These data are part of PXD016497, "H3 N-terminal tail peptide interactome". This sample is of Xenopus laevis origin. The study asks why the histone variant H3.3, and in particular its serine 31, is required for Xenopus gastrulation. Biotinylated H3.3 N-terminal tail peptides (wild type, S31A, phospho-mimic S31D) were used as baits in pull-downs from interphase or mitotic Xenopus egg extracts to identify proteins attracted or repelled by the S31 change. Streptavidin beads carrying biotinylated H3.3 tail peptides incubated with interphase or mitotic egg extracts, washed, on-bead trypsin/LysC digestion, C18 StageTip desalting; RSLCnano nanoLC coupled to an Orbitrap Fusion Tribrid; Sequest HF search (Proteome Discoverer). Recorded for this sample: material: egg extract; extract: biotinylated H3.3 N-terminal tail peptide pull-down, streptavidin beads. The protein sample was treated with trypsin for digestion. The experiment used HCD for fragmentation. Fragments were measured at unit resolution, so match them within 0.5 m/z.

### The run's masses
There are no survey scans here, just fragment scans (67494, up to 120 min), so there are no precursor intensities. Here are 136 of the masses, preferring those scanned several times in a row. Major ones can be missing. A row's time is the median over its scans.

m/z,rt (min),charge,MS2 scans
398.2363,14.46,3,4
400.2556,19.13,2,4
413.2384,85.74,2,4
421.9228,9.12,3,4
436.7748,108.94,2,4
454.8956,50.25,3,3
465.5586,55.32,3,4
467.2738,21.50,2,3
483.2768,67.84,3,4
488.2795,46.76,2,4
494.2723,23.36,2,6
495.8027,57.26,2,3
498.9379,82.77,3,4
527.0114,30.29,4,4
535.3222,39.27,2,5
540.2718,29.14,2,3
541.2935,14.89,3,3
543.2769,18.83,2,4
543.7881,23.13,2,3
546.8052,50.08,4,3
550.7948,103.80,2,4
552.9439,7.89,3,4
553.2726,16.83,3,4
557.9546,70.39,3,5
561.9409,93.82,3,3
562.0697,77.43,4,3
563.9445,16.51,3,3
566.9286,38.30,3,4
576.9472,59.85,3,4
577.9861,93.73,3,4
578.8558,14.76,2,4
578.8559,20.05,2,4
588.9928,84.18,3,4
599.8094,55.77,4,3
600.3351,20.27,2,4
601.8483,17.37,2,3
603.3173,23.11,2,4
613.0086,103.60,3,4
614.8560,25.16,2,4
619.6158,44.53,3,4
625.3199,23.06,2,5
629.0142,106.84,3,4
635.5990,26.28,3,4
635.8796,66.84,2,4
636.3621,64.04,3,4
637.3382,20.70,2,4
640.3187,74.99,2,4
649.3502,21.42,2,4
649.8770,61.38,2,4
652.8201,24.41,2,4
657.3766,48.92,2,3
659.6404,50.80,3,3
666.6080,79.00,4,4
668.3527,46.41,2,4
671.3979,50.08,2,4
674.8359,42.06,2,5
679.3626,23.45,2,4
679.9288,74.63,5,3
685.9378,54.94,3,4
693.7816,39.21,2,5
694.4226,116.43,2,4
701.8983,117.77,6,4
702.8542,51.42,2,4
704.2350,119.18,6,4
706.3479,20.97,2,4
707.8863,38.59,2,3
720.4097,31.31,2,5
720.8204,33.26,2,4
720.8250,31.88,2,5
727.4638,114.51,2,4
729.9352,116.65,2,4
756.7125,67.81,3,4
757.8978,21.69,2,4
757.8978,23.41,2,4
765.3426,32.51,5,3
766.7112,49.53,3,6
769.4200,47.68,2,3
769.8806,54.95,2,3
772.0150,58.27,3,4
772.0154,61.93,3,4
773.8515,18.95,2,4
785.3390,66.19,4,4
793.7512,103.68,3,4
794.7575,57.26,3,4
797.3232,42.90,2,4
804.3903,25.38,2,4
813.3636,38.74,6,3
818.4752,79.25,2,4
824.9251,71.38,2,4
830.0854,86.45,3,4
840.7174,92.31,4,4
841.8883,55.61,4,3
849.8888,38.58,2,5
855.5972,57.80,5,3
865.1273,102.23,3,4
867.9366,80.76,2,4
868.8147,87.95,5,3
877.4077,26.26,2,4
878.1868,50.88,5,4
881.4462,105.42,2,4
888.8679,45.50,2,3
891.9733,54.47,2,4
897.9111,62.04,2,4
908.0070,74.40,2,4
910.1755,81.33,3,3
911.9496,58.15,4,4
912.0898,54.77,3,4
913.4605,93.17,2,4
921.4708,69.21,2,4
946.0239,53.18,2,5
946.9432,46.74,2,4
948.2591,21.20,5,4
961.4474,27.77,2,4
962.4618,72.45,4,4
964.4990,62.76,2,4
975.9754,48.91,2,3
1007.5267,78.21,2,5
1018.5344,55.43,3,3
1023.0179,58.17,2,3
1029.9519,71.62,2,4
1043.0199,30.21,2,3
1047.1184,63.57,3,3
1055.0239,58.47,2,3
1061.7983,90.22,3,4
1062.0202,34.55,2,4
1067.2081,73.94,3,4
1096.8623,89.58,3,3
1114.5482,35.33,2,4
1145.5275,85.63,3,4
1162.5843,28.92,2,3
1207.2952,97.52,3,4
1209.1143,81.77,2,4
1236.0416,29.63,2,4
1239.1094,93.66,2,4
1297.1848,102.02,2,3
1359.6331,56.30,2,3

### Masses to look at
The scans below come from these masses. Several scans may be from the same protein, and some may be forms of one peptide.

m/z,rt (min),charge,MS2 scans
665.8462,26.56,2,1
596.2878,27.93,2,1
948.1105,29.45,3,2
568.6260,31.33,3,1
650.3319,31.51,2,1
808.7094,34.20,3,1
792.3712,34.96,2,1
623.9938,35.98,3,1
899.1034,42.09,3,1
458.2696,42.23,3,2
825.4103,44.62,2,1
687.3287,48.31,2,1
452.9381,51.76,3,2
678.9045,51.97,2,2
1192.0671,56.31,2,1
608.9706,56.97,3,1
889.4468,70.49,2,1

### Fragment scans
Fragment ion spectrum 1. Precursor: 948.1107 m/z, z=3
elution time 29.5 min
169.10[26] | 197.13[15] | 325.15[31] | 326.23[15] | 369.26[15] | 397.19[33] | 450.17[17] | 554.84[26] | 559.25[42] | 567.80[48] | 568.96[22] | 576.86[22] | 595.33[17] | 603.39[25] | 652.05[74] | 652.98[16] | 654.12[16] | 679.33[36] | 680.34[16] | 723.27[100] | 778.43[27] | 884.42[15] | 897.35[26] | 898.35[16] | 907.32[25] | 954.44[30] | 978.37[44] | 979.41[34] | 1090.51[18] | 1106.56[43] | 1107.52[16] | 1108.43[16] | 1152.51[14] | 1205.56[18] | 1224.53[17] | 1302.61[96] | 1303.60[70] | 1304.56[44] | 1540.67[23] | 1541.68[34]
Fragment ions:
m/z 369.26: a_4+
m/z 397.19: b_4+
m/z 450.17: y_4+
m/z 576.86: b_12++
m/z 603.39: y_11++ or b_13-H2O++
m/z 652.05: y_12++
m/z 679.33: y_6+
m/z 680.34: y_6+ isotope
m/z 778.43: y_7+
m/z 897.35: b_9+
m/z 898.35: b_9+ isotope
m/z 907.32: y_8+
m/z 954.44: b_10+
m/z 978.37: y_9+
m/z 979.41: y_9+ isotope
m/z 1106.56: y_10+
m/z 1107.52: y_10+ isotope
m/z 1152.51: b_12+
m/z 1205.56: y_11+
m/z 1302.61: y_12+
m/z 1303.60: y_12+ isotope
m/z 1540.67: b_16+
ID: TSAHPSAMNGPTATSEPVQAEVTQSDTK (prob. 90%)
Protein: MGC69117 protein (spats2.S, Q6PF30)

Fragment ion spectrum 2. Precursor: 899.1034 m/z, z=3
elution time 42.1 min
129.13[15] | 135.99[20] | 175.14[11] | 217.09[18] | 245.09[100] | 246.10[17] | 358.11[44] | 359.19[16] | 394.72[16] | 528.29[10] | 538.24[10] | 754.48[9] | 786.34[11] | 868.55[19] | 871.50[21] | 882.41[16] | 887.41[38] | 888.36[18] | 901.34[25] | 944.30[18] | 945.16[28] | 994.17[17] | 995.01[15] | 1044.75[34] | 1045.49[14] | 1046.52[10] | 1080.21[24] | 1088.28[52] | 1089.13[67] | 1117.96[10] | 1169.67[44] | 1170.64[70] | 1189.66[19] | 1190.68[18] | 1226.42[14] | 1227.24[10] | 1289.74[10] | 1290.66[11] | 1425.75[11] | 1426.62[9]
Fragment ions:
m/z 129.13: y_1-H2O+
m/z 135.99: immonium Y
m/z 217.09: a_2+
m/z 245.09: b_2+
m/z 358.11: b_3+
m/z 359.19: b_3+ isotope
m/z 786.34: y_14-NH3++ or y_14-H2O++
m/z 887.41: y_8+
m/z 888.36: y_8+ isotope
m/z 944.30: y_17++ or b_17-H2O++
m/z 994.17: y_18++
m/z 1044.75: y_19++
m/z 1088.28: y_20++
m/z 1169.67: y_21++
m/z 1189.66: y_11+
m/z 1190.68: y_11+ isotope
m/z 1226.42: y_22++
m/z 1290.66: y_23++
m/z 1425.75: y_13+
m/z 1426.62: y_13+ isotope
ID: DEIYSTVNNAYHVSSKPEGNELTK (prob. 99%)
Protein: DNA-dependent protein kinase catalytic subunit (prkdc, Q9DEI1)

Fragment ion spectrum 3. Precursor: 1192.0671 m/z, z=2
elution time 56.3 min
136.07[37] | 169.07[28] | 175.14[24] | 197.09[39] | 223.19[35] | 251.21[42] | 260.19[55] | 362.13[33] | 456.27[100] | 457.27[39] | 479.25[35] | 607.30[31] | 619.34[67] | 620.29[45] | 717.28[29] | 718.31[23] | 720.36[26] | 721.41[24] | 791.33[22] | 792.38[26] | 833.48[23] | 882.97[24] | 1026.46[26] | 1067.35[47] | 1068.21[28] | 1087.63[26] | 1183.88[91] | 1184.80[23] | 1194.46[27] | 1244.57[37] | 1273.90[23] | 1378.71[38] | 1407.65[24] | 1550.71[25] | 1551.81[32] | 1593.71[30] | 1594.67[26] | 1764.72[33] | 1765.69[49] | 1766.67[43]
Fragment ions:
m/z 136.07: immonium Y
m/z 260.19: y_2+
m/z 456.27: y_4+ or b_4+
m/z 619.34: y_5+
m/z 717.28: y_6-NH3+
m/z 791.33: y_7+
m/z 882.97: b_15++
m/z 1183.88: p-NH3++
m/z 1764.72: b_15+
ID: IARDMQYTTYYADGDYPVIK (prob. 60%)
Protein: Zona pellucida sperm-binding protein 4 (zp4.S, Q91673), if the peptide is right

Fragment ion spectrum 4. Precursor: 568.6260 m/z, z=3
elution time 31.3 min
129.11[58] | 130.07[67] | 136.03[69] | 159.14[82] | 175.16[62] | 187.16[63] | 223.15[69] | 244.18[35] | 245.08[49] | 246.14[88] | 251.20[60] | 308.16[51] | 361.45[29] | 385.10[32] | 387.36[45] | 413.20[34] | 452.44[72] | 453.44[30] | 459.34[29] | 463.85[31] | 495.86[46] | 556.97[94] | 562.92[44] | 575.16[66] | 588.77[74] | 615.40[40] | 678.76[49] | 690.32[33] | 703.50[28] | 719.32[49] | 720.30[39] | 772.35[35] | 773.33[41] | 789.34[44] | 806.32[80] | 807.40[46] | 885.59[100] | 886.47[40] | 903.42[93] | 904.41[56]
Fragment ions:
m/z 159.14: immonium W
m/z 175.16: y_1+
m/z 223.15: a_2+
m/z 246.14: y_2+
m/z 251.20: b_2+
m/z 308.16: b_6++
m/z 452.44: y_9++
m/z 459.34: b_4+
m/z 562.92: p-H2O+++
m/z 615.40: b_6+
m/z 719.32: y_7+
m/z 806.32: y_8+
m/z 807.40: y_8+ isotope
m/z 903.42: y_9+
m/z 904.41: y_9+ isotope
ID: HLAHVGWPSGTSLDAR (prob. 98%)
Protein: Neural Wiskott-Aldrich syndrome protein isoform X1 (wasll.L, A0A8J0V7I4)

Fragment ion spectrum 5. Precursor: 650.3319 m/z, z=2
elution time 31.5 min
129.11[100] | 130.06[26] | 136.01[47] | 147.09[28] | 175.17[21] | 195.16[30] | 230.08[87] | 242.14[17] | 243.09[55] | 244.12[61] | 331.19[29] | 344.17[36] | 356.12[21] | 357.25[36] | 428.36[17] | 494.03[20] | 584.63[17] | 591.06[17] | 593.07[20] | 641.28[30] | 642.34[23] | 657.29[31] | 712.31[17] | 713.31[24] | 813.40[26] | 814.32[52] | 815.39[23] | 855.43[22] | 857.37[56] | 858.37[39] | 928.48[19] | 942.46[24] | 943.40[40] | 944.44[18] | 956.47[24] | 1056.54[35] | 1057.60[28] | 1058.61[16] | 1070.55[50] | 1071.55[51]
Fragment ions:
m/z 129.11: y_1-H2O+
m/z 136.01: immonium Y
m/z 147.09: y_1+
m/z 230.08: b_2+
m/z 244.12: y_2+
m/z 331.19: y_3+
m/z 344.17: b_3+
m/z 641.28: p-H2O++
m/z 657.29: y_5+
m/z 857.37: y_7+
m/z 858.37: y_7+ isotope
m/z 956.47: y_8+
m/z 1056.54: b_9+
m/z 1057.60: b_9+ isotope
m/z 1070.55: y_9+
ID: TQNVSIYYSPK (prob. 99%)
Protein: Neural Wiskott-Aldrich syndrome protein isoform X1 (wasll.L, A0A8J0V7I4)

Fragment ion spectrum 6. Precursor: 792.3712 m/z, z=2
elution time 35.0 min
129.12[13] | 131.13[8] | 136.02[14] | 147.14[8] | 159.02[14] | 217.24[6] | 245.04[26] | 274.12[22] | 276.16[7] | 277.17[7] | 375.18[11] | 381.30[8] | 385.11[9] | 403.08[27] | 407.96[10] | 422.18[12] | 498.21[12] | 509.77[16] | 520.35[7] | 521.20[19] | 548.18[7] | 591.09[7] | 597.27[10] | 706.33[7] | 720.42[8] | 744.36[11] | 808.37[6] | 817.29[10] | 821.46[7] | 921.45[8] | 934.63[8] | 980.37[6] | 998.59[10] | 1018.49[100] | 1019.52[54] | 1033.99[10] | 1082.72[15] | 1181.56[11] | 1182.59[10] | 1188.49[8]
Fragment ions:
m/z 129.12: y_1-H2O+
m/z 131.13: a_2+
m/z 136.02: immonium Y
m/z 147.14: y_1+
m/z 159.02: b_2+
m/z 274.12: b_3+
m/z 375.18: a_4+
m/z 385.11: b_4-H2O+
m/z 403.08: b_4+
m/z 422.18: y_3+
m/z 509.77: y_9++
m/z 521.20: y_4+
m/z 548.18: b_5-H2O+
m/z 720.42: y_6+
m/z 921.45: y_8+
m/z 1018.49: y_9+
m/z 1019.52: y_9+ isotope
m/z 1181.56: y_10+
m/z 1182.59: y_10+ isotope
ID: SADEYPNSAQVFQK (prob. 99%)
Protein: Dimethylarginine dimethylaminohydrolase 2 L homeolog (ddah2.L, Q66IV9)

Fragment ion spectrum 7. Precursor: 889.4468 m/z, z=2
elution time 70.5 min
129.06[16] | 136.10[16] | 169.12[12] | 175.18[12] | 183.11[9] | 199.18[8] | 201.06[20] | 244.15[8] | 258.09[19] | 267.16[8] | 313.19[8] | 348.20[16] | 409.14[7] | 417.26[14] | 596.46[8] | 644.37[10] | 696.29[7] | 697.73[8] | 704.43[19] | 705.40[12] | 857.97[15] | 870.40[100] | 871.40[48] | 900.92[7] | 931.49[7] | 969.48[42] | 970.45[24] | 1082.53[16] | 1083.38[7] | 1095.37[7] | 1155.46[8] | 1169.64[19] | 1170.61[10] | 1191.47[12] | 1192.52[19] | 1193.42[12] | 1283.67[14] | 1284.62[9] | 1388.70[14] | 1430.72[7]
Fragment ions:
m/z 175.18: y_1+
m/z 183.11: b_2-H2O+
m/z 201.06: b_2+
m/z 348.20: b_3+
m/z 417.26: y_4+
m/z 644.37: y_6+
m/z 696.29: b_6+
m/z 870.40: y_8+
m/z 871.40: y_8+ isotope
m/z 969.48: y_9+
m/z 970.45: y_9+ isotope
m/z 1082.53: y_10+
m/z 1083.38: y_10+ isotope
m/z 1169.64: y_11+
m/z 1170.61: y_11+ isotope
m/z 1283.67: y_12+
m/z 1284.62: y_12+ isotope
m/z 1430.72: y_13+
ID: AEFFNSIVPEQVGGQR (prob. 99%)
Protein: DNA-dependent protein kinase catalytic subunit (prkdc, Q9DEI1)

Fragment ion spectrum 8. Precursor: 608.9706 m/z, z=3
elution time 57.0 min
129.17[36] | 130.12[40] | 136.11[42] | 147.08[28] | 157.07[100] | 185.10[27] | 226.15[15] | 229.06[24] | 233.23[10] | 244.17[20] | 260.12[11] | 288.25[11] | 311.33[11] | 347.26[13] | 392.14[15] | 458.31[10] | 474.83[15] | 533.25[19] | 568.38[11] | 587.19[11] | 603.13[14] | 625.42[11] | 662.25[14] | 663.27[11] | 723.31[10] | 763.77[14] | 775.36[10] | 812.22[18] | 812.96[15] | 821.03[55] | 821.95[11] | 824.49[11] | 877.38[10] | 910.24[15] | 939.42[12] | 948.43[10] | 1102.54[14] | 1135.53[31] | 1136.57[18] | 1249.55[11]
Fragment ions:
m/z 129.17: y_1-H2O+
m/z 136.11: immonium Y
m/z 147.08: y_1+
m/z 157.07: a_2+
m/z 185.10: b_2+
m/z 260.12: y_2+
m/z 347.26: y_3+
m/z 458.31: b_8++
m/z 533.25: y_4+
m/z 568.38: y_9++
m/z 603.13: p-H2O+++
m/z 625.42: y_10++
m/z 662.25: a_6+
m/z 763.77: y_12++
m/z 821.03: y_13++
m/z 877.38: y_14++
m/z 1135.53: y_9+
m/z 1136.57: y_9+ isotope
m/z 1249.55: y_10+
ID: AINNYNPKDFDWSLK (prob. 99%)
Protein: YTH domain-containing family protein (ythdf3.L, A0A8J1L057)

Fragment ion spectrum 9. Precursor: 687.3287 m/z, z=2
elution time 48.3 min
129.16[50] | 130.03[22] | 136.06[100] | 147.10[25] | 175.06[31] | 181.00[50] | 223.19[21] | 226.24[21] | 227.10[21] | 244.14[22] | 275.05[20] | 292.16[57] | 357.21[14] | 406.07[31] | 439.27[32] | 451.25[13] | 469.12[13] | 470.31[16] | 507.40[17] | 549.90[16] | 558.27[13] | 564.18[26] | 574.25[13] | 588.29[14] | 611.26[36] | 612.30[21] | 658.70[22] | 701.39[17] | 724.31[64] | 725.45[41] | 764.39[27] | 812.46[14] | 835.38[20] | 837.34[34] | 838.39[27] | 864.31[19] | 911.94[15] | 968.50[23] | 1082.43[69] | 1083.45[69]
Fragment ions:
m/z 175.06: y_1+
m/z 275.05: b_2-NH3+
m/z 292.16: b_2+
m/z 406.07: b_3+
m/z 439.27: y_3+
m/z 611.26: y_5+
m/z 724.31: y_6+
m/z 837.34: y_7+
m/z 968.50: y_8+
m/z 1082.43: y_9+
ID: YQNMLLGDTYR (prob. 99%)
Protein: DNA-dependent protein kinase catalytic subunit (prkdc, Q9DEI1)

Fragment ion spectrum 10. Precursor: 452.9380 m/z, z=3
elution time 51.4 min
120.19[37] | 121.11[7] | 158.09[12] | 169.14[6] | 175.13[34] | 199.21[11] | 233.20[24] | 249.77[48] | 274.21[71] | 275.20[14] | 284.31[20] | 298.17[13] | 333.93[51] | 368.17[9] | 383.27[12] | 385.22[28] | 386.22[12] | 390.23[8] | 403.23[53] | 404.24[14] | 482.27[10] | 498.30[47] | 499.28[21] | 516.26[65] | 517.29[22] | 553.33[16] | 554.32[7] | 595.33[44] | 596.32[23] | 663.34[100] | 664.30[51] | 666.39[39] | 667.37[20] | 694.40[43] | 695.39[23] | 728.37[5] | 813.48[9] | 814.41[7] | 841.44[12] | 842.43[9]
Fragment ions:
m/z 120.19: immonium F
m/z 158.09: y_1-NH3+
m/z 175.13: y_1+
m/z 199.21: a_2+
m/z 249.77: b_4++
m/z 274.21: y_2+
m/z 298.17: b_5++
m/z 383.27: b_3+
m/z 385.22: y_3-H2O+
m/z 403.23: y_3+
m/z 404.24: y_3+ isotope
m/z 498.30: b_4+
m/z 516.26: y_4+
m/z 517.29: y_4+ isotope
m/z 595.33: b_5+
m/z 596.32: b_5+ isotope
m/z 663.34: y_5+
m/z 664.30: y_5+ isotope
m/z 694.40: b_6+
m/z 695.39: b_6+ isotope
m/z 841.44: b_7+
ID: ILRDPVFLEVR (prob. 99%)
Protein: Zona pellucida sperm-binding protein 4 (zp4.S, Q91673)

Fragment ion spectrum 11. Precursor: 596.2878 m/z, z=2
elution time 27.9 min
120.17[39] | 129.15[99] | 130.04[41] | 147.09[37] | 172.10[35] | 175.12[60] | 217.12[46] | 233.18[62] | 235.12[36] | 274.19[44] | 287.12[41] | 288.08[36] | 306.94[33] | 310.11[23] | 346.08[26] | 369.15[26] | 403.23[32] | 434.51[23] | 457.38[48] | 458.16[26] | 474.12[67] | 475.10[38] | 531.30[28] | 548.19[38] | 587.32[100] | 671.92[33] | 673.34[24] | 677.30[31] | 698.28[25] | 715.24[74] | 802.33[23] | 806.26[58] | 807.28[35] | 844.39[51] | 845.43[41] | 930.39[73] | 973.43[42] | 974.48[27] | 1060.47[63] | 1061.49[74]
Fragment ions:
m/z 175.12: y_1+
m/z 274.19: y_2+
m/z 403.23: y_3+
m/z 474.12: y_4+
m/z 698.28: y_6-NH3+
m/z 715.24: y_6+
m/z 844.39: y_7+
m/z 973.43: y_8+
m/z 974.48: y_8+ isotope
m/z 1060.47: y_9+
ID: MSEEQLAEVR (prob. 99%)
Protein: MGC69117 protein (spats2.S, Q6PF30)

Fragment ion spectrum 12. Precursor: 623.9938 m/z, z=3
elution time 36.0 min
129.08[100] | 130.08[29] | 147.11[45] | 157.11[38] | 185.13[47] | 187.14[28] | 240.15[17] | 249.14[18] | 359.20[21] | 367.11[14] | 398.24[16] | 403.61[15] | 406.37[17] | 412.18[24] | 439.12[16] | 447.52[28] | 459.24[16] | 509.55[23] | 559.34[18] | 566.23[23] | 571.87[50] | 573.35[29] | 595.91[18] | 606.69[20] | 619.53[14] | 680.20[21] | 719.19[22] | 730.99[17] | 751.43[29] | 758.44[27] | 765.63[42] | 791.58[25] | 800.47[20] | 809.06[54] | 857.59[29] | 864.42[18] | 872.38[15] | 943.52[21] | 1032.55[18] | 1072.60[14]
Fragment ions:
m/z 129.08: a_2+
m/z 157.11: b_2+
m/z 359.20: y_3+
m/z 573.35: y_5+
m/z 758.44: y_7+
m/z 765.63: y_14++
m/z 809.06: y_15++
m/z 857.59: y_16++
m/z 872.38: y_8+
m/z 943.52: y_9+
m/z 1072.60: y_10+
ID: GVPSSLEKEANGQVDLAR (prob. 99%)
Protein: Dimethylarginine dimethylaminohydrolase 2 L homeolog (ddah2.L, Q66IV9)

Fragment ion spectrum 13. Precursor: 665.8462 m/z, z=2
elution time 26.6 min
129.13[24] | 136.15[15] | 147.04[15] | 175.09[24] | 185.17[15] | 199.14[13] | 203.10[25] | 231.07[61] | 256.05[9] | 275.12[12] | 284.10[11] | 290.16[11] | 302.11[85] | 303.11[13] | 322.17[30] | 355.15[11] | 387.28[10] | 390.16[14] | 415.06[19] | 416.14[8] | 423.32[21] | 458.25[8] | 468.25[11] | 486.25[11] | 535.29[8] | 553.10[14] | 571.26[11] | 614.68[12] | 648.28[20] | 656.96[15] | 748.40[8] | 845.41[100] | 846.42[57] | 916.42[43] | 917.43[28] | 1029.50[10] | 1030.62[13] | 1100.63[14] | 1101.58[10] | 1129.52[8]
Fragment ions:
m/z 129.13: y_1-H2O+
m/z 147.04: y_1+
m/z 203.10: a_2+
m/z 231.07: b_2+
m/z 275.12: y_3+
m/z 284.10: b_3-H2O+
m/z 302.11: b_3+
m/z 322.17: y_7-H2O++
m/z 387.28: a_4+
m/z 390.16: y_4+
m/z 415.06: b_4+
m/z 423.32: y_9++
m/z 458.25: a_5+
m/z 468.25: b_5-H2O+
m/z 486.25: b_5+
m/z 656.96: p-H2O++
m/z 748.40: y_8+
m/z 845.41: y_9+
m/z 846.42: y_9+ isotope
m/z 916.42: y_10+
m/z 917.43: y_10+ isotope
m/z 1029.50: y_11+
m/z 1100.63: y_12+
m/z 1101.58: y_12+ isotope
ID: TEALAPSATVDAGK (prob. 99%)
Protein: MGC69117 protein (spats2.S, Q6PF30)

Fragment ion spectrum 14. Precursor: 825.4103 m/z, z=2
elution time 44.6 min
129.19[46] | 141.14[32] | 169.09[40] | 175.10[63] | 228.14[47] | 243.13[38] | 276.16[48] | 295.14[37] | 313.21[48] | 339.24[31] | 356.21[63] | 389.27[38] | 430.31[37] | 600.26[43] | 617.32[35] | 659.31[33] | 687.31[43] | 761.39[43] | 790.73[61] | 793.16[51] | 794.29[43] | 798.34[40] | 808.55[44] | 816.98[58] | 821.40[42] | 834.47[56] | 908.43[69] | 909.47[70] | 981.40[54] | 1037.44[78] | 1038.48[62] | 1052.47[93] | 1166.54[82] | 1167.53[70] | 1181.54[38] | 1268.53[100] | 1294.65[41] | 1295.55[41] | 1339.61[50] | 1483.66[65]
Fragment ions:
m/z 175.10: y_1+
m/z 228.14: b_2+
m/z 276.16: y_2+
m/z 356.21: b_3+
m/z 389.27: y_3+
m/z 617.32: y_5+
m/z 821.40: y_7+
m/z 908.43: y_8+
m/z 1037.44: y_9+
m/z 1038.48: y_9+ isotope
m/z 1166.54: y_10+
m/z 1167.53: y_10+ isotope
m/z 1294.65: y_11+
m/z 1295.55: y_11+ isotope
ID: INQQEESGFEVITR (prob. 99%)
Protein: TBC1 domain family member 15 (tbc1d15.L, A0A974DBE1)

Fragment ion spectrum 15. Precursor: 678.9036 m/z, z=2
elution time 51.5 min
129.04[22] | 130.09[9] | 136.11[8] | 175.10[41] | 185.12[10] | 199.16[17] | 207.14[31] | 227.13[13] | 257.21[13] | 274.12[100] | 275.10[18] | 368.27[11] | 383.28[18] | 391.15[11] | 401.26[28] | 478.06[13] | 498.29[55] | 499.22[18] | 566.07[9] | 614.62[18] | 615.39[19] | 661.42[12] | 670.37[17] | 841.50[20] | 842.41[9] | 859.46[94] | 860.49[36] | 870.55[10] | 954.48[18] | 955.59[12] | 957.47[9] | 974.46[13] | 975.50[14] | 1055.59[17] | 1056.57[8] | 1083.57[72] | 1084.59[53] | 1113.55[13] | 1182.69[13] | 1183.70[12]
Same neutral mass as scan 10, in a different charge state and at about the same time. The peaks in common include scan 10's b_3+, b_4+, b_7+, y_1+ and y_2+.
Fragment ions:
m/z 175.10: y_1+
m/z 199.16: a_2+
m/z 227.13: b_2+
m/z 257.21: y_2-NH3+
m/z 274.12: y_2+
m/z 383.28: b_3+
m/z 498.29: b_4+
m/z 566.07: y_9++
m/z 841.50: b_7+
m/z 859.46: y_7+
m/z 860.49: y_7+ isotope
m/z 954.48: b_8+
m/z 955.59: b_8+ isotope
m/z 957.47: y_8-NH3+
m/z 974.46: y_8+
m/z 1055.59: a_9+
m/z 1083.57: b_9+
m/z 1084.59: b_9+ isotope
m/z 1113.55: y_9-NH3+
m/z 1182.69: b_10+
m/z 1183.70: b_10+ isotope
ID: ILRDPVFLEVR (prob. 99%)
Protein: Zona pellucida sperm-binding protein 4 (zp4.S, Q91673)

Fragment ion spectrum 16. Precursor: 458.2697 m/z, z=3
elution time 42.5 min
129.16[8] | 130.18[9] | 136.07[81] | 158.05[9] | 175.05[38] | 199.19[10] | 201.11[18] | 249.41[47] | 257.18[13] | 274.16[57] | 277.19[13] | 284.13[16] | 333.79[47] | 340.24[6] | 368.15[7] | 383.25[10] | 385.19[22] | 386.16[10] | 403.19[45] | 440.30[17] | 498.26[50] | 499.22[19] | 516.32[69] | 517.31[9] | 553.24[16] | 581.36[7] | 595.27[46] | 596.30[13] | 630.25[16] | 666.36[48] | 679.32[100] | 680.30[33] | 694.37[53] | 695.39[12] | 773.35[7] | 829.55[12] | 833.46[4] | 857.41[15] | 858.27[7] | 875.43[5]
Fragment ions:
m/z 136.07: immonium Y
m/z 158.05: y_1-NH3+
m/z 175.05: y_1+
m/z 199.19: a_2+
m/z 257.18: y_2-NH3+
m/z 274.16: y_2+
m/z 340.24: y_5++
m/z 383.25: b_3+
m/z 385.19: y_3-H2O+
m/z 403.19: y_3+
m/z 498.26: b_4+
m/z 516.32: y_4+
m/z 517.31: y_4+ isotope
m/z 595.27: b_5+
m/z 596.30: b_5+ isotope
m/z 630.25: y_10++
m/z 679.32: y_5+
m/z 680.30: y_5+ isotope
m/z 694.37: b_6+
m/z 695.39: b_6+ isotope
m/z 857.41: b_7+
m/z 858.27: b_7+ isotope
m/z 875.43: y_7+
ID: ILRDPVYLEVR (prob. 99%)
Protein: a variant or close relative of Zona pellucida sperm-binding protein 4 (zp4.S, Q91673)

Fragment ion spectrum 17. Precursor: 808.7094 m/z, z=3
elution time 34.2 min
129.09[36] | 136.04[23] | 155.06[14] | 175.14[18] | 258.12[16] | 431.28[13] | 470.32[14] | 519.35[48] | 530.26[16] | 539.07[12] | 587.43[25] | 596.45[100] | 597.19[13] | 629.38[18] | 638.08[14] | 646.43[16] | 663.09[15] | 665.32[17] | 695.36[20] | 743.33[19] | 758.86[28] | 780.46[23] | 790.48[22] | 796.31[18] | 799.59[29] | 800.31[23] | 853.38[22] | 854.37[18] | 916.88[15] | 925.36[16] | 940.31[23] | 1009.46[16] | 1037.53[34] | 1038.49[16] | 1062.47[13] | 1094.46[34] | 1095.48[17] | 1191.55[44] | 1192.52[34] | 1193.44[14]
Fragment ions: none
ID: not identified

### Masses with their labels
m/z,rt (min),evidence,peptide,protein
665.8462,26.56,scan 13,TEALAPSATVDAGK,spats2.S
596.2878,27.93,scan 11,MSEEQLAEVR,spats2.S
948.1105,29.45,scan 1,TSAHPSAMNGPTATSEPVQAEVTQSDTK,spats2.S
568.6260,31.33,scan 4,HLAHVGWPSGTSLDAR,wasll.L
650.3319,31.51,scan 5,TQNVSIYYSPK,wasll.L
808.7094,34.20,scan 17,no label,-
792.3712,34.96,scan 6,SADEYPNSAQVFQK,ddah2.L
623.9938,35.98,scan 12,GVPSSLEKEANGQVDLAR,ddah2.L
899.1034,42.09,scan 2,DEIYSTVNNAYHVSSKPEGNELTK,prkdc
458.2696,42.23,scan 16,ILRDPVYLEVR,a variant or close relative of zp4.S
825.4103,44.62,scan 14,INQQEESGFEVITR,tbc1d15.L
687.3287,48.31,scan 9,YQNMLLGDTYR,prkdc
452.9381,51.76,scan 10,ILRDPVFLEVR,zp4.S
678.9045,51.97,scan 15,ILRDPVFLEVR,zp4.S
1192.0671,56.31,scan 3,IARDMQYTTYYADGDYPVIK (uncertain),"zp4.S, if the peptide is right"
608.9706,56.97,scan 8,AINNYNPKDFDWSLK,ythdf3.L
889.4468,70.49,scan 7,AEFFNSIVPEQVGGQR,prkdc

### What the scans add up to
- Scans 1, 11 and 13: 3 peptides of MGC69117 protein (spats2.S, Q6PF30). These scans cover residues 98-111, 331-340 and 505-532 of its 547 residues.
- Scans 2, 7 and 9: 3 peptides of DNA-dependent protein kinase catalytic subunit (prkdc, Q9DEI1). These scans cover residues 1485-1500, 1909-1932 and 3346-3356 of its 4146 residues.
- Scans 4 and 5: 2 peptides of Neural Wiskott-Aldrich syndrome protein isoform X1 (wasll.L, A0A8J0V7I4). These scans cover residues 18-28 and 53-68 of its 404 residues.
- Scans 6 and 12: 2 peptides of Dimethylarginine dimethylaminohydrolase 2 L homeolog (ddah2.L, Q66IV9). These scans cover residues 12-29 and 225-238 of its 272 residues.
- Scans 10, 15 and 16: 2 peptides of Zona pellucida sperm-binding protein 4 (zp4.S, Q91673) or of its close relatives. Scan 3 may belong here too.